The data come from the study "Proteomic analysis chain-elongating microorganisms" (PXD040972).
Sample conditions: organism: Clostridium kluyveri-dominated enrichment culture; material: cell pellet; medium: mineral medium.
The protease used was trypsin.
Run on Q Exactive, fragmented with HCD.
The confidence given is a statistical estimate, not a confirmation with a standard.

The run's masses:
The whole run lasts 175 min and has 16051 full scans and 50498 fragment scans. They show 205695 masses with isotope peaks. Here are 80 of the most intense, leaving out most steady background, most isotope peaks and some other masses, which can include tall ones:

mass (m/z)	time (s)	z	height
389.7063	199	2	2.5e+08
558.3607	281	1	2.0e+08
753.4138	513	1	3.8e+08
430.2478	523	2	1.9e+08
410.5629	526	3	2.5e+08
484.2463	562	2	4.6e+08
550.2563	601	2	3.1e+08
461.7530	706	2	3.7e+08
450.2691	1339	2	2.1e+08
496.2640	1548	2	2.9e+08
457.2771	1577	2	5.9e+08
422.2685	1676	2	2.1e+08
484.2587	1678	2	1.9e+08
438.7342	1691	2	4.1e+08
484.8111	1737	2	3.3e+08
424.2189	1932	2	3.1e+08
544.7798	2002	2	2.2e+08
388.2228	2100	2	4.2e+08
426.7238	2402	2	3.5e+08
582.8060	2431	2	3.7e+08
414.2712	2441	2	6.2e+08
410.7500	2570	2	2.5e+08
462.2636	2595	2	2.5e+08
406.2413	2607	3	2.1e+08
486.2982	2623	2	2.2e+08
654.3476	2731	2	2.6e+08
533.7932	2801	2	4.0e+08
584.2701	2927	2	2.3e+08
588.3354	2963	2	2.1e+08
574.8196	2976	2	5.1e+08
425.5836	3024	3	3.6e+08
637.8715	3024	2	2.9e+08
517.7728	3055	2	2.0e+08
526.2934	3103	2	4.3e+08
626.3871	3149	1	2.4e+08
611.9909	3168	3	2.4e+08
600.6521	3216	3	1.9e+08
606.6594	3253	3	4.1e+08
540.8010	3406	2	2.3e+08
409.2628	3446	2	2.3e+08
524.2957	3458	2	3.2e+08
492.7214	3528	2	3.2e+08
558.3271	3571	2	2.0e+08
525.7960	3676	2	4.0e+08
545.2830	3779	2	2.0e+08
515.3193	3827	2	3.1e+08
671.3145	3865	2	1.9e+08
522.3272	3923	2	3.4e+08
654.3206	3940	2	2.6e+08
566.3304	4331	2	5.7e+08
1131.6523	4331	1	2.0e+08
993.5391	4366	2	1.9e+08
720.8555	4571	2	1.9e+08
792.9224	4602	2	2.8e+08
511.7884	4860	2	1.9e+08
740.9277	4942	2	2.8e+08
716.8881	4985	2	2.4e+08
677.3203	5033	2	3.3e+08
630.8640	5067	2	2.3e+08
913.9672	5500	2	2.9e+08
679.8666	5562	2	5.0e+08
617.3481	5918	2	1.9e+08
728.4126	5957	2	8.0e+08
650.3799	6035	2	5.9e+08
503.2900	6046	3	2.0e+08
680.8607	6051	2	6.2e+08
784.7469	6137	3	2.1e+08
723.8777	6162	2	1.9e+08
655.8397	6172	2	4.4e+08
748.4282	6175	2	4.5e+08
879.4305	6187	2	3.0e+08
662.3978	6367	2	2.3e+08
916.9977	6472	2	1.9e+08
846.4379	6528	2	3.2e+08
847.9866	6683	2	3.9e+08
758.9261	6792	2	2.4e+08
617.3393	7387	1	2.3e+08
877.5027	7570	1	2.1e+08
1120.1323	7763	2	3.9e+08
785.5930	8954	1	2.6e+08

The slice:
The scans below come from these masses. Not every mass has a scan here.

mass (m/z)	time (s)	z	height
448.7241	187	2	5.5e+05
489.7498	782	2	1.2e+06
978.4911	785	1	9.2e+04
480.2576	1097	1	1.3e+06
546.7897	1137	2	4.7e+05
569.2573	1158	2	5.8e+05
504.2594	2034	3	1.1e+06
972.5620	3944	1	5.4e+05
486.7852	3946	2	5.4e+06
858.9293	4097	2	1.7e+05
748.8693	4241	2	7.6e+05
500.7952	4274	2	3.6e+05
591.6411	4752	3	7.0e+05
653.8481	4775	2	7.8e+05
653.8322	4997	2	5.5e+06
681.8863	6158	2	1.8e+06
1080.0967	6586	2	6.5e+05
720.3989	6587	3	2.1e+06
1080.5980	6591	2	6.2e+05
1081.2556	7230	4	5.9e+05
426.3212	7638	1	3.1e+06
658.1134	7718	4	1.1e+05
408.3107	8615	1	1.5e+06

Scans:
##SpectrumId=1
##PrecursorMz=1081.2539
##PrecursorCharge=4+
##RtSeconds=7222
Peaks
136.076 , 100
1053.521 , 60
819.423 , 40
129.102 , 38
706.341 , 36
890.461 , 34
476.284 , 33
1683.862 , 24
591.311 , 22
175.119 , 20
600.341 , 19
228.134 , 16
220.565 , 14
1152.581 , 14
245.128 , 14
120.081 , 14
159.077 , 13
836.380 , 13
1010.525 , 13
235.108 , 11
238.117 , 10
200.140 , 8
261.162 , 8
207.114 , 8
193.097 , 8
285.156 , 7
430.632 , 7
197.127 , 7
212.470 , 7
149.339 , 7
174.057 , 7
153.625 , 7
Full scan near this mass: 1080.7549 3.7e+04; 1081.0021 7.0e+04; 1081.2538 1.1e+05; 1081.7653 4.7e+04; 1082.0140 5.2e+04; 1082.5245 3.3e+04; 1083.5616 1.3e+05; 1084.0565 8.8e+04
Peaks accounted for: 175.119 [y_1 +R], 476.284 [y_4 +STI], 591.311 [y_5 +D], 706.341 [y_6 +D], 819.423 [y_7 +L], 890.461 [y_8 +A], 1053.521 [y_9 +Y], 1152.581 [y_10 +V], 1683.862 [y_15], 159.077 [a_2], 200.140 [internal-NI-CO], 207.114 [internal-AY-CO], 228.134 [internal-NI], 235.108 [internal-AY], 245.128 [internal-PF], 120.081 [Imm-F], 136.076 [Imm-Y]
Best candidate: DAYGNNIEEDTYESFELTEDSSKPFVTSVYALDDSTIR with an M+1 precursor
Conf.: weak, 50%
Next best: DAYGN[+0.9840]NIEEDTYESFELTEDSSKPFVTSVYALDDSTIR - very weak, 5%; DAYGNN[+0.9840]IEEDTYESFELTEDSSKPFVTSVYALDDSTIR - very weak, 5%

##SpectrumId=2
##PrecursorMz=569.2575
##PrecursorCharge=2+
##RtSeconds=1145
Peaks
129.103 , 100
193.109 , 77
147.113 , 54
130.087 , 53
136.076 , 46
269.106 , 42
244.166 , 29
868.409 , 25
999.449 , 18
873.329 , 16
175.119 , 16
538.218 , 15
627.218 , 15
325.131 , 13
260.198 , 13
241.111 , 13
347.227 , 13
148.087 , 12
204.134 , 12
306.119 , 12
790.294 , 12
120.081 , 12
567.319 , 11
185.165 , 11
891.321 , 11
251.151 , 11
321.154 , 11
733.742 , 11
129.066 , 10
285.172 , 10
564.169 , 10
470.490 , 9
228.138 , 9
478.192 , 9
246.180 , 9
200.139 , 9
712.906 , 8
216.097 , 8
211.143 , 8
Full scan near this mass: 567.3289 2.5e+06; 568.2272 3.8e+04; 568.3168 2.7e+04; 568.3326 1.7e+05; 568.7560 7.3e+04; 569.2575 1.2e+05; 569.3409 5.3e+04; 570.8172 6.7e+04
Peaks accounted for: 147.113 [y_1 +K], 246.180 [y_2 +V], 347.227 [y_3 +T], 567.319 [y_5 +GY], 868.409 [y_8 +GED], 999.449 [y_9 +M], 269.106 [b_2 +HM], 627.218 [b_6], 790.294 [b_7 +Y], 891.321 [b_8 +T], 129.103 [y_1-H2O], 130.087 [y_1-NH3], 873.329 [b_8-H2O], 241.111 [a_2], 136.076 [Imm-Y]
Best candidate: HMGEDGYTVK with an M+1 precursor
Conf.: very strong, 99%
Next best: -

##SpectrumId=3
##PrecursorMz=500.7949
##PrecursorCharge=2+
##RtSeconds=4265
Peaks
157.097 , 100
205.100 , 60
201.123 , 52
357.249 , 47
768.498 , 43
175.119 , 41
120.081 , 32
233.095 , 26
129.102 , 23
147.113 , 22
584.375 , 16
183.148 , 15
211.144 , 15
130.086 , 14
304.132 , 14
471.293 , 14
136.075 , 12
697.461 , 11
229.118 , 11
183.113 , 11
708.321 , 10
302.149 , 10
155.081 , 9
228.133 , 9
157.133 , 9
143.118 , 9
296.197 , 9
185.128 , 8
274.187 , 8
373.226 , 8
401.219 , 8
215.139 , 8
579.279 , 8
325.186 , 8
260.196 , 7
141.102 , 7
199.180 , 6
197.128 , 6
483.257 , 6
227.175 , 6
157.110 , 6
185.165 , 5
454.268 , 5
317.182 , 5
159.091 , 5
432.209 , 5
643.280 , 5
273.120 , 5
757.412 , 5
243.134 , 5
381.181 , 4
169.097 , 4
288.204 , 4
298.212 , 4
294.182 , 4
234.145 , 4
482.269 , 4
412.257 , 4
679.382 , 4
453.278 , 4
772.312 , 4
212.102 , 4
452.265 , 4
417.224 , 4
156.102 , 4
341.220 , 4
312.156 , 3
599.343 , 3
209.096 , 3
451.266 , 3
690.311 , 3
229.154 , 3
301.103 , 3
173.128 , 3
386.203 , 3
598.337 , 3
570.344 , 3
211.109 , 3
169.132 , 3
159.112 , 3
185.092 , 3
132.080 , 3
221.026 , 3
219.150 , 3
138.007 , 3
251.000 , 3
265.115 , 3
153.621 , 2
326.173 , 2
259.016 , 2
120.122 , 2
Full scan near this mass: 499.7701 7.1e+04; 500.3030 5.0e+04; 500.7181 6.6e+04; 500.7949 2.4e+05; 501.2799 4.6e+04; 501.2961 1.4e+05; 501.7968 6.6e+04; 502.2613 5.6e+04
Peaks accounted for: 147.113 [y_1 +K], 260.196 [y_2 +L], 357.249 [y_3 +P], 471.293 [y_4 +N], 584.375 [y_5 +L], 697.461 [y_6 +I], 768.498 [y_7 +A], 233.095 [b_2 +TM], 304.132 [b_3 +A], 129.102 [y_1-H2O], 130.086 [y_1-NH3], 453.278 [y_4-H2O], 454.268 [y_4-NH3], 205.100 [a_2], 298.212 [internal-AIL], 325.186 [internal-LNP], 341.220 [internal-ILN], 412.257 [internal-AILN]
Best candidate: TMAILNPLK
Conf.: very strong, 99%
Next best: -

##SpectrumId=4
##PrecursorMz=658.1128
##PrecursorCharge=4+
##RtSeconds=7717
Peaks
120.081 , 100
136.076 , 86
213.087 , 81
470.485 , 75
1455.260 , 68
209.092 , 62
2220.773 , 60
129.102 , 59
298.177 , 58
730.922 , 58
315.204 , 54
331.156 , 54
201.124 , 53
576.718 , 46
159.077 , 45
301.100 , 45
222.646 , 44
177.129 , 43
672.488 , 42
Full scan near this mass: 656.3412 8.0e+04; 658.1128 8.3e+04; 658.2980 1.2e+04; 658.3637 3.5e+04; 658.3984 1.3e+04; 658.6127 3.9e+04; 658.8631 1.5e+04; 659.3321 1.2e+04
Peaks accounted for: 315.204 [y_5 2+], 201.124 [b_2 +TV], 298.177 [b_3 +P]
Best candidate: TVPLSTSVRAEAVEATLQ[+0.9840]SGVLEIR with an M+2 precursor
Conf.: weak, 40%
Next best: TVPLSTSVRAEAVEATLQSGVLEIR with an M+3 precursor - very weak, 15%

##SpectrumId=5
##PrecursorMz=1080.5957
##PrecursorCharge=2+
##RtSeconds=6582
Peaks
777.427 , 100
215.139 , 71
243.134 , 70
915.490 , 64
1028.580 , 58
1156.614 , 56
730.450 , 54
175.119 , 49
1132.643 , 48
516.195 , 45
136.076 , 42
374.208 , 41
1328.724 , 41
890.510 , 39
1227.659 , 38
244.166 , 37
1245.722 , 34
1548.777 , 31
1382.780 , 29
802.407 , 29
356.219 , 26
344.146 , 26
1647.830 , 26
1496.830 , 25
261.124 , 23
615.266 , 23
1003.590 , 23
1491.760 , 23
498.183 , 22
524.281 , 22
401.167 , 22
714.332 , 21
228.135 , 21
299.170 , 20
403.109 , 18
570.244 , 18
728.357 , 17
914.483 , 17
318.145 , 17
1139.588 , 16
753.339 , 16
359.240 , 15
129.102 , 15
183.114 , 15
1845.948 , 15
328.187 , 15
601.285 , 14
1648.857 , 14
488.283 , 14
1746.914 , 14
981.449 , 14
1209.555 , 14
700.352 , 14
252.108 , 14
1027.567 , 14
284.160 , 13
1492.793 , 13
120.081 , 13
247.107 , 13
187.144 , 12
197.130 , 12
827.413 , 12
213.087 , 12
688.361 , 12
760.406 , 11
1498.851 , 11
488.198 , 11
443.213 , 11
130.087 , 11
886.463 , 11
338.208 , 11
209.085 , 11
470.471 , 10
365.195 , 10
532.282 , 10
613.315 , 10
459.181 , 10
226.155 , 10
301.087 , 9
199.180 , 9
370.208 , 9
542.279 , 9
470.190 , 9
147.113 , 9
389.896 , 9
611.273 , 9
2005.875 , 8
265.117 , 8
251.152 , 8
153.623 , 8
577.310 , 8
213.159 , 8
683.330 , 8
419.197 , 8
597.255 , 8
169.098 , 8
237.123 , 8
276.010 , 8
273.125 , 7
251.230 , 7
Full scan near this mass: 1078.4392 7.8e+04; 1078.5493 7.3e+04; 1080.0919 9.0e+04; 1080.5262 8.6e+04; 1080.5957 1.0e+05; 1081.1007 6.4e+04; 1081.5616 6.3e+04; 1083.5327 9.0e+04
Peaks accounted for: 175.119 [y_1 +R], 524.281 [y_4 +YVS], 890.510 [y_8], 1003.590 [y_9 +L], 1132.643 [y_10 +E], 1245.722 [y_11 +L], 1496.830 [y_13 +NH], 215.139 [b_2 +IT], 777.427 [b_7], 914.483 [b_8 +H], 1027.567 [b_9 +L], 1156.614 [b_10 +E], 1382.780 [b_12 +LL], 760.406 [y_7-NH3], 197.130 [b_2-H2O], 284.160 [b_3-H2O], 532.282 [b_5-H2O], 1139.588 [b_10-NH3], 187.144 [a_2], 338.208 [internal-LEL-H2O], 356.219 [internal-LEL], 365.195 [internal-INH], 120.081 [Imm-F], 136.076 [Imm-Y], 915.490 [b_8 13C]
Best candidate: ITSFTINHLELLPGVYVSR with an M+1 precursor
Conf.: very strong, 99%
Next best: -

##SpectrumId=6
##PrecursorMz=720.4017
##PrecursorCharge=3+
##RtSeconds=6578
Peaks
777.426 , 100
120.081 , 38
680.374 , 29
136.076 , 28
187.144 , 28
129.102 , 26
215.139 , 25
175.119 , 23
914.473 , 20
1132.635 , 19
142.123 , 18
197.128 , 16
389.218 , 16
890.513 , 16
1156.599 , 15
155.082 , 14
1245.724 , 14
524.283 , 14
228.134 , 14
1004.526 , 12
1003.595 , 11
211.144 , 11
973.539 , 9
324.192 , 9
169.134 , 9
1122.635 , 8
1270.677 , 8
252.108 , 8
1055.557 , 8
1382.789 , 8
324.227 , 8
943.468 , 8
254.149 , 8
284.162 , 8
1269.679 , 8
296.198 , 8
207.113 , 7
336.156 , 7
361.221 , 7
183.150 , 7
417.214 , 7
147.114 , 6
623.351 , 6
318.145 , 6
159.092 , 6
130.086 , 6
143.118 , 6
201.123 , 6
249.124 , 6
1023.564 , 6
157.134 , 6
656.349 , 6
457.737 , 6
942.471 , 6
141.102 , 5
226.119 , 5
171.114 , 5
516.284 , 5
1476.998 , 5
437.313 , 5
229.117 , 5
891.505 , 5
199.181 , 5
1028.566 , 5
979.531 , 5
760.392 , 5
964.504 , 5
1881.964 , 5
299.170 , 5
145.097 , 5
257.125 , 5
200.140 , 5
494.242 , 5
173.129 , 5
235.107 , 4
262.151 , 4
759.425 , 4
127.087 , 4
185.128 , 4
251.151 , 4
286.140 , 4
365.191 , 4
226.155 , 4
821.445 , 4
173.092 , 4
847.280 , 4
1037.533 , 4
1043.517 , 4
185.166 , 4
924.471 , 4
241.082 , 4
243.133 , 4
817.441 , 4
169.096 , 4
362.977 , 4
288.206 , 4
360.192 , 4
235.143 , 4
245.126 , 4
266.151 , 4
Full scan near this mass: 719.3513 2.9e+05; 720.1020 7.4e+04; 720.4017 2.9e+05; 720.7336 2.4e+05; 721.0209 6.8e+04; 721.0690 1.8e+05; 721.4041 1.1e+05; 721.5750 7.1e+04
Peaks accounted for: 175.119 [y_1 +R], 262.151 [y_2 +S], 361.221 [y_3 +V], 524.283 [y_4 +Y], 623.351 [y_5 +V], 680.374 [y_6 +G], 389.218 [y_7 2+ +P], 890.513 [y_8 +L], 1003.595 [y_9 +L], 1132.635 [y_10 +E], 1245.724 [y_11 +L], 1023.564 [y_18 2+], 215.139 [b_2 +IT], 777.426 [b_7], 914.473 [b_8 +H], 457.737 [b_8 2+], 1156.599 [b_10 +LE], 1269.679 [b_11 +L], 1382.789 [b_12 +L], 245.126 [y_2-NH3], 759.425 [y_7-H2O], 964.504 [y_17-NH3 2+], 197.128 [b_2-H2O], 284.162 [b_3-H2O], 760.392 [b_7-NH3], 187.144 [a_2], 127.087 [internal-PG-CO], 155.082 [internal-PG], 183.150 [internal-LP-CO], 200.140 [internal-IN-CO], 207.113 [internal-SF-CO], 211.144 [internal-LP], 228.134 [internal-IN], 235.107 [internal-SF], 243.133 [internal-LE], 249.124 [internal-FT], 251.151 [internal-HL], 252.108 [internal-NH], 254.149 [internal-PGV], 318.145 [internal-TSF-H2O], 324.227 [internal-LLP], 336.156 [internal-TSF], 365.191 [internal-INH], 417.214 [internal-PGVY], 516.284 [internal-PGVYV], 120.081 [Imm-F], 136.076 [Imm-Y], 1270.677 [b_11 13C]
Best candidate: ITSFTINHLELLPGVYVSR
Conf.: very strong, 99%
Next best: -

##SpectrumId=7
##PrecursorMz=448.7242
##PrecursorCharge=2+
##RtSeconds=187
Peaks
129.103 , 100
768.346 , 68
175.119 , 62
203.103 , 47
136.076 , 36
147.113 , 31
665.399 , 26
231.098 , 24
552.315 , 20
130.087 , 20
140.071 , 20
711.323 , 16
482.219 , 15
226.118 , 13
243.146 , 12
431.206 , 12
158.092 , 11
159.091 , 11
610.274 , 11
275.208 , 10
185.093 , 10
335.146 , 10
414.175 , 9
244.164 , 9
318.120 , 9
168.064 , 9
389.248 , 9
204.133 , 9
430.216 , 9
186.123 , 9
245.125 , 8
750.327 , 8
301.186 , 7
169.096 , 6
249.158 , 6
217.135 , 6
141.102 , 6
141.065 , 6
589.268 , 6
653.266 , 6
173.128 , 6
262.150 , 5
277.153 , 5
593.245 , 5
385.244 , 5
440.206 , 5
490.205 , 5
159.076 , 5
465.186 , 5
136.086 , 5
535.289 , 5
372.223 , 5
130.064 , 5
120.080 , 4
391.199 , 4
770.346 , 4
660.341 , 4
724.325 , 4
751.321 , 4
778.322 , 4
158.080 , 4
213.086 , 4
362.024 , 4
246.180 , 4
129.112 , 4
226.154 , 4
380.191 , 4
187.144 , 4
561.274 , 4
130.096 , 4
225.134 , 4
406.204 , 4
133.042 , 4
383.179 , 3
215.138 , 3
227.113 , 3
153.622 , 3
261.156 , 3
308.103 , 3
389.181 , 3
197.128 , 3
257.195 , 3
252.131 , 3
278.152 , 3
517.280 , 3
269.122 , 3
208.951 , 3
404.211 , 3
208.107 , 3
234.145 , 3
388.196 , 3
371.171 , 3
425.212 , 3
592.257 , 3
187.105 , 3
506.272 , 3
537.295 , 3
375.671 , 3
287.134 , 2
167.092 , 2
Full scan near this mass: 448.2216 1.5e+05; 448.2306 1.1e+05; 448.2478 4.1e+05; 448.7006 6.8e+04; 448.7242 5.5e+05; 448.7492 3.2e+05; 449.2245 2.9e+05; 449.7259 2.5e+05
Peaks accounted for: 175.119 [y_1 +R], 335.146 [y_2 +C[+57.0215]], 482.219 [y_3 +F], 610.274 [y_4 +Q], 711.323 [y_5 +T], 768.346 [y_6 +G], 186.123 [b_2 +KG], 158.092 [y_1-NH3], 318.120 [y_2-NH3], 465.186 [y_3-NH3], 593.245 [y_4-NH3], 750.327 [y_6-H2O], 751.321 [y_6-NH3], 375.671 [y_6-H2O 2+], 169.096 [b_2-NH3], 440.206 [precursor-NH3 2+], 269.122 [internal-GTQ-H2O], 287.134 [internal-GTQ], 120.080 [Imm-F], 129.112 [Imm-R], 133.042 [Imm-C(cam)]
Best candidate: KGTQFC[+57.0215]R
Conf.: very strong, 99%
Next best: -

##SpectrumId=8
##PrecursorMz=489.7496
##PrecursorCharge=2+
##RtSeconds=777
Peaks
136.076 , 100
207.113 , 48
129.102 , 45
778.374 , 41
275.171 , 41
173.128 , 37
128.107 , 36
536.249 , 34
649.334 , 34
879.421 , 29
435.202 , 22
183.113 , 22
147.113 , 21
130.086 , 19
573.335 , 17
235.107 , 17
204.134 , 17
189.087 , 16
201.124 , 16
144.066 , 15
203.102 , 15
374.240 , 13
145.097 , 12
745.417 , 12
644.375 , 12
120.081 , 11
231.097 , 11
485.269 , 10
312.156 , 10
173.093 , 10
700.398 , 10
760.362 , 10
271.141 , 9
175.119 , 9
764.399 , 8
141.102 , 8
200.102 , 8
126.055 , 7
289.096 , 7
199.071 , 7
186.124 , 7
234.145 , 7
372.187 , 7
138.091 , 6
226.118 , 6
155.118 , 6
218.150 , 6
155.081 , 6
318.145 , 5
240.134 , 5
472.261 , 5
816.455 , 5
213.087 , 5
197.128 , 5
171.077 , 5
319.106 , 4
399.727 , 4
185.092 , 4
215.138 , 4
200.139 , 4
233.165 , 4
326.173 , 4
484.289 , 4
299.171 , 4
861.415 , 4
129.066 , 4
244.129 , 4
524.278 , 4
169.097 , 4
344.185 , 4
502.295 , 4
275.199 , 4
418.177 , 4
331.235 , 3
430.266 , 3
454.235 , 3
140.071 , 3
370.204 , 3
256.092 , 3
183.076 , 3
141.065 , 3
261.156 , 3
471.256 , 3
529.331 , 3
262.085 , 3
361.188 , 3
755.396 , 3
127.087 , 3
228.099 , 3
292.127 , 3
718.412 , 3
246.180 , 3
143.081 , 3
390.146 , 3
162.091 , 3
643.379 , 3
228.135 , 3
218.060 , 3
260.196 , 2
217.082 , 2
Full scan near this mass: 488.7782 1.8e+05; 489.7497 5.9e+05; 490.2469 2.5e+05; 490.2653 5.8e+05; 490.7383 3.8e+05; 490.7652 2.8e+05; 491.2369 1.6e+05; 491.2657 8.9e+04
Peaks accounted for: 147.113 [y_1 +K], 218.150 [y_2 +A], 275.171 [y_3 +G], 435.202 [y_4 +C[+57.0215]], 536.249 [y_5 +T], 649.334 [y_6 +L], 778.374 [y_7 +E], 879.421 [y_8 +T], 201.124 [b_2 +VT], 129.102 [y_1-H2O], 130.086 [y_1-NH3], 200.139 [y_2-H2O], 418.177 [y_4-NH3], 760.362 [y_7-H2O], 861.415 [y_8-H2O], 183.113 [b_2-H2O], 312.156 [b_3-H2O], 173.128 [a_2], 289.096 [internal-C[+57.0215]GA], 319.106 [internal-TC[+57.0215]G], 390.146 [internal-TC[+57.0215]GA]
Best candidate: VTELTC[+57.0215]GAK
Conf.: very strong, 99%
Next best: -

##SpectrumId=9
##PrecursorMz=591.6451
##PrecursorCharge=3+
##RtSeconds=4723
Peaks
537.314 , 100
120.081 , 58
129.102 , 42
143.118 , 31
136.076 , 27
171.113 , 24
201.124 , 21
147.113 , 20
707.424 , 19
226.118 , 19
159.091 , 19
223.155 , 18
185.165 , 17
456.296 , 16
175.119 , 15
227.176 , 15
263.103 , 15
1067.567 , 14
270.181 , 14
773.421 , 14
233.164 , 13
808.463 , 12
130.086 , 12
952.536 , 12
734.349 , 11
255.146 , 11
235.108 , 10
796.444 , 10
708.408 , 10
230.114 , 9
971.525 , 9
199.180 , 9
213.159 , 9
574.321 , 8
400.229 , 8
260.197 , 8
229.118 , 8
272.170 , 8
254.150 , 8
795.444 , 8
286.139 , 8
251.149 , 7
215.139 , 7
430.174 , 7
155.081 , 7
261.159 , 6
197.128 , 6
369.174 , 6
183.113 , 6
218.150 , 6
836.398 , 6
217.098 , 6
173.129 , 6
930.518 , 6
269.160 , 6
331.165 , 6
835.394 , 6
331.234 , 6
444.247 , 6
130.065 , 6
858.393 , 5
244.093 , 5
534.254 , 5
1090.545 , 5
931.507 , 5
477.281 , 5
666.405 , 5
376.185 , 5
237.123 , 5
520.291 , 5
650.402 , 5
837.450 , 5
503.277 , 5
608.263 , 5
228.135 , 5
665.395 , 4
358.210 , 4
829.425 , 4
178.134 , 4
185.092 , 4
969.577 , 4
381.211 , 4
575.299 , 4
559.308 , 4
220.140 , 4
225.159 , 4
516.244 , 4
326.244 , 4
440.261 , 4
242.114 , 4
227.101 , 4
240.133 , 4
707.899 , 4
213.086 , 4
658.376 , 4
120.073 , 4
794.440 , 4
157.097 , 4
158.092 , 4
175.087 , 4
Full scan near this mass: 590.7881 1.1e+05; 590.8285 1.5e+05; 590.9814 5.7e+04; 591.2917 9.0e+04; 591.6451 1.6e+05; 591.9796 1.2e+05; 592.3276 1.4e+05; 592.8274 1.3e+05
Peaks accounted for: 147.113 [y_1 +K], 218.150 [y_2 +A], 331.234 [y_3 +L], 503.277 [y_5 +GD], 574.321 [y_6 +A], 734.349 [y_7 +C[+57.0215]], 835.394 [y_8 +T], 171.113 [b_2 +VA], 270.181 [b_3 +V], 129.102 [y_1-H2O], 130.086 [y_1-NH3], 201.124 [y_2-NH3], 143.118 [a_2]
Best candidate: VAVIGSGPSGLTC[+57.0215]AGDLAK
Conf.: very strong, 99%
Next best: -

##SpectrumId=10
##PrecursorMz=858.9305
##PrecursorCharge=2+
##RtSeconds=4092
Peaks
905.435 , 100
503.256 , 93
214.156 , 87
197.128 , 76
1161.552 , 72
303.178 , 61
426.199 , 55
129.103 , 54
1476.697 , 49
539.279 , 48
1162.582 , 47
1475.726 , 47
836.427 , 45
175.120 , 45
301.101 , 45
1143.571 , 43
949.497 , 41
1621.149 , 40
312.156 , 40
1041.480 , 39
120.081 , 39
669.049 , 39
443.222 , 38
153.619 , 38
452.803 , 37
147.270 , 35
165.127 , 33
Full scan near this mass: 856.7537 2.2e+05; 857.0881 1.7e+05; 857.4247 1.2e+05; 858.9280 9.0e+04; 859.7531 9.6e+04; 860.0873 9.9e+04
Peaks accounted for: 175.120 [y_1 +R], 303.178 [y_2 +Q], 503.256 [y_4 +AE], 905.435 [y_8], 1161.552 [y_10 +QQ], 1475.726 [y_13 +SNL], 443.222 [b_4], 312.156 [b_3-NH3], 426.199 [b_4-NH3], 539.279 [b_5-NH3], 214.156 [a_2]
Best candidate: QISNLQQSISDAEQR
Conf.: strong, 95%
Next best: -

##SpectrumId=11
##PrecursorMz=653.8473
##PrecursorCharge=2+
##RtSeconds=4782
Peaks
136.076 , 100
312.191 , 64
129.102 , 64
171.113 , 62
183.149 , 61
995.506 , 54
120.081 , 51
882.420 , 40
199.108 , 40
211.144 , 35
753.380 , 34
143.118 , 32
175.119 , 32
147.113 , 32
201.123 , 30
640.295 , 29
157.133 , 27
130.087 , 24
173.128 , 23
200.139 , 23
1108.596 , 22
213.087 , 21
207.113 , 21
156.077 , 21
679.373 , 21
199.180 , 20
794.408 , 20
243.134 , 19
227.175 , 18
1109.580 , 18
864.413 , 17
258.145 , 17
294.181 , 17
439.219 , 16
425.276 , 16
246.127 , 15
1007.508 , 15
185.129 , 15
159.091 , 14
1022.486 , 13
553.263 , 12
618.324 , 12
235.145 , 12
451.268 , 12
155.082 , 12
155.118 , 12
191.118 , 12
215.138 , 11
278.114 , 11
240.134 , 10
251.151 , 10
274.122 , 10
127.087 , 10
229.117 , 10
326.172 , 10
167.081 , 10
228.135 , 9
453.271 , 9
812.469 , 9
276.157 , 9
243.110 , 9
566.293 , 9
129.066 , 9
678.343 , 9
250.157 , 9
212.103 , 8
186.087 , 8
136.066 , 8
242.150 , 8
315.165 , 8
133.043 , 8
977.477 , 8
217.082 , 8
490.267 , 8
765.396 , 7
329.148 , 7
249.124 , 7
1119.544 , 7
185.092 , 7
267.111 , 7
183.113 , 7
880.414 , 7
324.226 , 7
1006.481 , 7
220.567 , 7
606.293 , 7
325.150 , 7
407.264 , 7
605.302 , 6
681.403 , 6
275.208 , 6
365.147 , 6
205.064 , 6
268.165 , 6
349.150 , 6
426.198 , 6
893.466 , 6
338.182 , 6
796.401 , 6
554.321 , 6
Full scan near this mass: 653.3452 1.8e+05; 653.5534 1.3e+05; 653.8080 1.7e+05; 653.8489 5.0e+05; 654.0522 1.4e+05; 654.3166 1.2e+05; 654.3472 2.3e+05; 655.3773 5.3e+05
Peaks accounted for: 175.119 [y_1 +R], 338.182 [y_2 +Y], 451.268 [y_3 +I], 566.293 [y_4 +D], 679.373 [y_5 +L], 794.408 [y_6 +D], 893.466 [y_7 +V], 1007.508 [y_8 +N], 171.113 [b_2 +GI], 143.118 [a_2], 136.076 [Imm-Y]
Best candidate: GIQNVDLDIYR with an M+1 precursor
Conf.: very strong, 98%
Next best: -

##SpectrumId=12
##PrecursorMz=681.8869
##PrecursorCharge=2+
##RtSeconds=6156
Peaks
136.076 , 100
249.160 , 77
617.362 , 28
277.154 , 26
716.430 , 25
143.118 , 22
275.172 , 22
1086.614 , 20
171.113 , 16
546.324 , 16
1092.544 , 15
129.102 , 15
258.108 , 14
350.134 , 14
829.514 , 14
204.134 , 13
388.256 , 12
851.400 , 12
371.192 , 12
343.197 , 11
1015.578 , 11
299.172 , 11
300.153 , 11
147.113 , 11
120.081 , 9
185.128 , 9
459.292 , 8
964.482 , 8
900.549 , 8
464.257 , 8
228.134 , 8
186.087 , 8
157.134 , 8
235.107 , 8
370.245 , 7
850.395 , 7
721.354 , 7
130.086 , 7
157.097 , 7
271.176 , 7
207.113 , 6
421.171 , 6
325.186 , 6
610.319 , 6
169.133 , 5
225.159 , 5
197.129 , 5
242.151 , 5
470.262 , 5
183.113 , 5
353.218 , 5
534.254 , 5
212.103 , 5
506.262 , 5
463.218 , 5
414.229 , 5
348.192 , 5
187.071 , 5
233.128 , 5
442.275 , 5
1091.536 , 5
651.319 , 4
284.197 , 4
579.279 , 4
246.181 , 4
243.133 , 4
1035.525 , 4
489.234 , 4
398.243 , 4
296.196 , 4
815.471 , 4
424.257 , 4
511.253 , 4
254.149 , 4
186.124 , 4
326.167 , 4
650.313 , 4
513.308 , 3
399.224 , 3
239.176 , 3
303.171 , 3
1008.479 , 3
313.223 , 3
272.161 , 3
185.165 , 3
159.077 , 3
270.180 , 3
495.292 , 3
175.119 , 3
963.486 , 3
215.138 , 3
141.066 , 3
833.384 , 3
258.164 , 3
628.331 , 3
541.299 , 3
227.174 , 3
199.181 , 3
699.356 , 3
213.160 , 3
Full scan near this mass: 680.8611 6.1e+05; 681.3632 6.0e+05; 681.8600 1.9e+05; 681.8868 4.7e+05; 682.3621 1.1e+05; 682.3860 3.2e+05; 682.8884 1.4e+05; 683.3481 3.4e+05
Peaks accounted for: 147.113 [y_1 +K], 204.134 [y_2 +G], 275.172 [y_3 +A], 388.256 [y_4 +L], 459.292 [y_5 +A], 546.324 [y_6 +S], 617.362 [y_7 +A], 716.430 [y_8 +V], 829.514 [y_9 +L], 900.549 [y_10 +A], 1015.578 [y_11 +D], 1086.614 [y_12 +A], 277.154 [b_2 +LY], 348.192 [b_3 +A], 463.218 [b_4 +D], 534.254 [b_5 +A], 129.102 [y_1-H2O], 130.086 [y_1-NH3], 186.124 [y_2-H2O], 370.245 [y_4-H2O], 249.160 [a_2], 506.262 [a_5], 141.066 [internal-AS-H2O], 143.118 [internal-VA-CO], 157.134 [internal-AL-CO], 159.077 [internal-AS], 171.113 [internal-VA], 185.128 [internal-AL], 185.165 [internal-LV-CO], 187.071 [internal-AD], 207.113 [internal-YA-CO], 213.160 [internal-LV], 235.107 [internal-YA], 242.151 [internal-LAG], 254.149 [internal-SAL-H2O], 258.108 [internal-ADA], 272.161 [internal-SAL], 284.197 [internal-ALV], 300.153 [internal-DAL], 343.197 [internal-ASAL], 350.134 [internal-YAD], 371.192 [internal-ADAL], 399.224 [internal-DALV], 421.171 [internal-YADA], 136.076 [Imm-Y]
Best candidate: LYADALVASALAGK
Conf.: very strong, 99%
Next best: -

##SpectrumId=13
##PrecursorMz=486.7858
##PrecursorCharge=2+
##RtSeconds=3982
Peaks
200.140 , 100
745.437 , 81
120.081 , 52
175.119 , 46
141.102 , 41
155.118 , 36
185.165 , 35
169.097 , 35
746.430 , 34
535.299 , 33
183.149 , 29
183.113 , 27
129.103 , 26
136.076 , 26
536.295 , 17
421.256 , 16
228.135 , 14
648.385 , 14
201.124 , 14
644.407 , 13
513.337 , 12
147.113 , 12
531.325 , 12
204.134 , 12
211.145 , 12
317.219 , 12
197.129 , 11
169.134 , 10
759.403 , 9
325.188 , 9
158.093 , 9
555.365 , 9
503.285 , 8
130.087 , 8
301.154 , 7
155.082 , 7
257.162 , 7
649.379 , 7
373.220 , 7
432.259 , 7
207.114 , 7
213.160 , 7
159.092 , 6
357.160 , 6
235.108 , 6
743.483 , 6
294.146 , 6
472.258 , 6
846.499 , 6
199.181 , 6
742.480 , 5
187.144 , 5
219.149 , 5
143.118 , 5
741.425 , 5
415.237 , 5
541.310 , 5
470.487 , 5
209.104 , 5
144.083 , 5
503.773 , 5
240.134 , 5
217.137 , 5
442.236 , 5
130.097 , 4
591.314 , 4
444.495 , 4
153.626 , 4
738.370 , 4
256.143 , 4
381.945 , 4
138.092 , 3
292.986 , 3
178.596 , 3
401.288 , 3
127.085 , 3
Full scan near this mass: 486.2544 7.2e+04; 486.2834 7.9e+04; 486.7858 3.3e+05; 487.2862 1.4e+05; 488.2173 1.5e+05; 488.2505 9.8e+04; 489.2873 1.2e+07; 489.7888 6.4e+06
Peaks accounted for: 175.119 [y_1 +R], 421.256 [y_3 +FV], 535.299 [y_4 +N], 648.385 [y_5 +I], 745.437 [y_6 +P], 373.220 [y_6 2+], 228.135 [b_2 +NI], 325.188 [b_3 +P], 158.093 [y_1-NH3], 257.162 [y_2-NH3], 200.140 [a_2], 472.258 [internal-PINF], 120.081 [Imm-F]
Best candidate: NIPINFVR
Conf.: strong, 95%
Next best: -

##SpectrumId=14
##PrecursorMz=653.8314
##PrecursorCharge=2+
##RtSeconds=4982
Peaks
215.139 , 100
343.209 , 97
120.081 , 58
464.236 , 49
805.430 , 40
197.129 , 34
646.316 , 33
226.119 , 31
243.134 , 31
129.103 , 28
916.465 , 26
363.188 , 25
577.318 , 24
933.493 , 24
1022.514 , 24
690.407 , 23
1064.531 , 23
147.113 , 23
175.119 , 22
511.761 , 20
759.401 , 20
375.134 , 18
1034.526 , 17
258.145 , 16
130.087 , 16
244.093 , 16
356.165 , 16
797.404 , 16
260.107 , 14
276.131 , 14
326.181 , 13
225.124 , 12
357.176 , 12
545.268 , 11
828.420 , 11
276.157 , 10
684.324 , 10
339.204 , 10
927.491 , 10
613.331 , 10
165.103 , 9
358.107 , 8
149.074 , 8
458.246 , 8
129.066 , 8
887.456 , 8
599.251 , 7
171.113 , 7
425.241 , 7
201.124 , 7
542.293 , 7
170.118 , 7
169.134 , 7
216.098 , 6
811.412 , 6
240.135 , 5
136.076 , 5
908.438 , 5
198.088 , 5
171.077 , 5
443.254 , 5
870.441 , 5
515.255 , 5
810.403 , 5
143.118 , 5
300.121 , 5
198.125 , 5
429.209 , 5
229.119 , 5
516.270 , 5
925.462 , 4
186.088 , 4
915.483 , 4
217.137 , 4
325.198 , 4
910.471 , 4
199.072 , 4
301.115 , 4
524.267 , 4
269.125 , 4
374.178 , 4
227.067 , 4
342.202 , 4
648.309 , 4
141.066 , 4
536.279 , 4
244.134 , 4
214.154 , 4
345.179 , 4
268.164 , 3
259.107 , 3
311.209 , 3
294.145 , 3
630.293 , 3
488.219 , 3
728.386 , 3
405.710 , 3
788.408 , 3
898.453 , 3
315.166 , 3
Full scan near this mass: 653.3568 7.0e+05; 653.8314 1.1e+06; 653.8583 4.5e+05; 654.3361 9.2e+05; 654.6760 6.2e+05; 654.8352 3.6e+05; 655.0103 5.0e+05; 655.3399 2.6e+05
Peaks accounted for: 147.113 [y_1 +K], 276.157 [y_2 +E], 363.188 [y_3 +S], 464.236 [y_4 +T], 577.318 [y_5 +L], 690.407 [y_6 +L], 805.430 [y_7 +D], 933.493 [y_8 +Q], 1064.531 [y_9 +M], 243.134 [b_2 +EL], 374.178 [b_3 +M], 129.103 [y_1-H2O], 130.087 [y_1-NH3], 258.145 [y_2-H2O], 345.179 [y_3-H2O], 788.408 [y_7-NH3], 915.483 [y_8-H2O], 916.465 [y_8-NH3], 458.246 [y_8-H2O 2+], 225.124 [b_2-H2O], 356.165 [b_3-H2O], 599.251 [b_5-H2O], 215.139 [a_2], 342.202 [internal-DLL], 357.176 [internal-QDL], 375.134 [internal-MQD], 443.254 [internal-DLLT], 488.219 [internal-LMQD]
Best candidate: ELMQDLLTSEK
Conf.: very strong, 99%
Next best: -

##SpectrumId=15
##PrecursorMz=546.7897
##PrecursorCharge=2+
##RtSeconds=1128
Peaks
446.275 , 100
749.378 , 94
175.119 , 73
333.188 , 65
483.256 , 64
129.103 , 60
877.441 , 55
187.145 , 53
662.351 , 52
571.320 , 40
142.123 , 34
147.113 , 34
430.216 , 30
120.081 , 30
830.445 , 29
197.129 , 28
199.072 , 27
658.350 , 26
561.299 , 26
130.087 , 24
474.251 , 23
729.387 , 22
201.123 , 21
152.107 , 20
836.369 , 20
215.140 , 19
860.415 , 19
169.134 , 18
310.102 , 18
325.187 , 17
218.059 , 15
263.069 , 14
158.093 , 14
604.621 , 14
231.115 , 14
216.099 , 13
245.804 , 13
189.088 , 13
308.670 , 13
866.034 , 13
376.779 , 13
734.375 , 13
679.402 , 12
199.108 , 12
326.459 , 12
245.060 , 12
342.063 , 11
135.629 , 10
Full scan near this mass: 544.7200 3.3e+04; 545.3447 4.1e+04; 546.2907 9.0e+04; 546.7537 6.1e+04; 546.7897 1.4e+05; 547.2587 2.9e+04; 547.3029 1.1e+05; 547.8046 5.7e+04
Peaks accounted for: 175.119 [y_1 +R], 333.188 [y_3 +GT], 446.275 [y_4 +I], 561.299 [y_5 +D], 662.351 [y_6 +T], 749.378 [y_7 +S], 877.441 [y_8 +Q], 215.140 [b_2 +LT], 158.093 [y_1-NH3], 860.415 [y_8-NH3], 430.216 [y_8-H2O 2+], 197.129 [b_2-H2O], 325.187 [b_3-H2O], 187.145 [a_2], 189.088 [internal-ST], 216.099 [internal-QS]
Best candidate: LTQSTDIGTR with an M+1 precursor
Conf.: very strong, 99%
Next best: -

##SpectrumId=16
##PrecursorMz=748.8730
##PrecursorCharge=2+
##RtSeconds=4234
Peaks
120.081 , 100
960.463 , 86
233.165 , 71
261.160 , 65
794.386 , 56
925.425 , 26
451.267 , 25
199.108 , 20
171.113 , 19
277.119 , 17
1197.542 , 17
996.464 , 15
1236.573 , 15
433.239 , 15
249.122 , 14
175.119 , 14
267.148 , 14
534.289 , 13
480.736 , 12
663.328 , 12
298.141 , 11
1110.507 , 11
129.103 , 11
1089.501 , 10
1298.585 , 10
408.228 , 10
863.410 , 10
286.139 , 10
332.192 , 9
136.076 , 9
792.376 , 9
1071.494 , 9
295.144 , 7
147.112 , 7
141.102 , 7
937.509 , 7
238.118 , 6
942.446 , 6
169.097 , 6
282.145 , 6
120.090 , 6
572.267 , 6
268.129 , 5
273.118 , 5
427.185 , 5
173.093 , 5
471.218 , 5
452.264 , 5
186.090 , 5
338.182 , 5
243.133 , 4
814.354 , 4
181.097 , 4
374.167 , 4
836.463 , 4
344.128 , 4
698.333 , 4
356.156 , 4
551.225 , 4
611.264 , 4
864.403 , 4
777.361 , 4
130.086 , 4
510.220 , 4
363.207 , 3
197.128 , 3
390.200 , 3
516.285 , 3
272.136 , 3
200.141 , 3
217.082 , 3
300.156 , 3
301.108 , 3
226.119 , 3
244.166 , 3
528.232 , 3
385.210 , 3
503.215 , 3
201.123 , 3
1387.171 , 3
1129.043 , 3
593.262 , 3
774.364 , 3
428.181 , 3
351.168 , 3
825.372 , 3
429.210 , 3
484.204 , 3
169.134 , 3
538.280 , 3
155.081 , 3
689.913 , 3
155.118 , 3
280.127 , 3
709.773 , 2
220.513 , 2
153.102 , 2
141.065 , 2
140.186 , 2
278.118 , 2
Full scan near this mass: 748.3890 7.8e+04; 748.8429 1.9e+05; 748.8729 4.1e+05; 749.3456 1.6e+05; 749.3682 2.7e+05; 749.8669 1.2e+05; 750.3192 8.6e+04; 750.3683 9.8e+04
Peaks accounted for: 147.112 [y_1 +K], 332.192 [y_4 +GGA], 433.239 [y_5 +T], 534.289 [y_6 +T], 663.328 [y_7 +E], 792.376 [y_8 +E], 863.410 [y_9 +A], 960.463 [y_10 +P], 480.736 [y_10 2+], 1089.501 [y_11 +E], 1236.573 [y_12 +F], 261.160 [b_2 +LF], 408.228 [b_3 +F], 129.103 [y_1-H2O], 130.086 [y_1-NH3], 200.141 [y_2-H2O], 201.123 [y_2-NH3], 516.285 [y_6-H2O], 774.364 [y_8-H2O], 942.446 [y_10-H2O], 1071.494 [y_11-H2O], 233.165 [a_2], 141.102 [internal-PA-CO], 169.097 [internal-PA], 249.122 [internal-FE-CO], 267.148 [internal-FF-CO], 277.119 [internal-FE], 280.127 [internal-EPA-H2O], 295.144 [internal-FF], 298.141 [internal-EPA], 427.185 [internal-EPAE], 528.232 [internal-PAEET], 120.081 [Imm-F]
Best candidate: LFFEPAEETTGGAK
Conf.: strong, 90%
Next best: -

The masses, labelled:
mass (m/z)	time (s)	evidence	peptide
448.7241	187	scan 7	KGTQFC[+57.0215]R
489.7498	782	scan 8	VTELTC[+57.0215]GAK
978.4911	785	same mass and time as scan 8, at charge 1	VTELTC[+57.0215]GAK
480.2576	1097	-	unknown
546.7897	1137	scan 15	LTQSTDIGTR with an M+1 precursor
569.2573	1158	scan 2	HMGEDGYTVK with an M+1 precursor
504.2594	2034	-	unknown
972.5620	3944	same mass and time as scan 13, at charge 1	NIPINFVR
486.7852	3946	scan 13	NIPINFVR
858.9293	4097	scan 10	QISNLQQSISDAEQR
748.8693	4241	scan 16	LFFEPAEETTGGAK
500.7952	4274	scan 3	TMAILNPLK
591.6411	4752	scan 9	VAVIGSGPSGLTC[+57.0215]AGDLAK
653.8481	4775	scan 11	GIQNVDLDIYR with an M+1 precursor
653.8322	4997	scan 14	ELMQDLLTSEK
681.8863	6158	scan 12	LYADALVASALAGK
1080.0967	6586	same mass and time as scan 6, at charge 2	ITSFTINHLELLPGVYVSR
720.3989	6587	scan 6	ITSFTINHLELLPGVYVSR
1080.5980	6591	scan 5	ITSFTINHLELLPGVYVSR with an M+1 precursor
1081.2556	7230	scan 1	DAYGNNIEEDTYESFELTEDSSKPFVTSVYALDDSTIR with an M+1 precursor (only a guess)
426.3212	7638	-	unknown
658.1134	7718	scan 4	TVPLSTSVRAEAVEATLQ[+0.9840]SGVLEIR with an M+2 precursor (only a guess)
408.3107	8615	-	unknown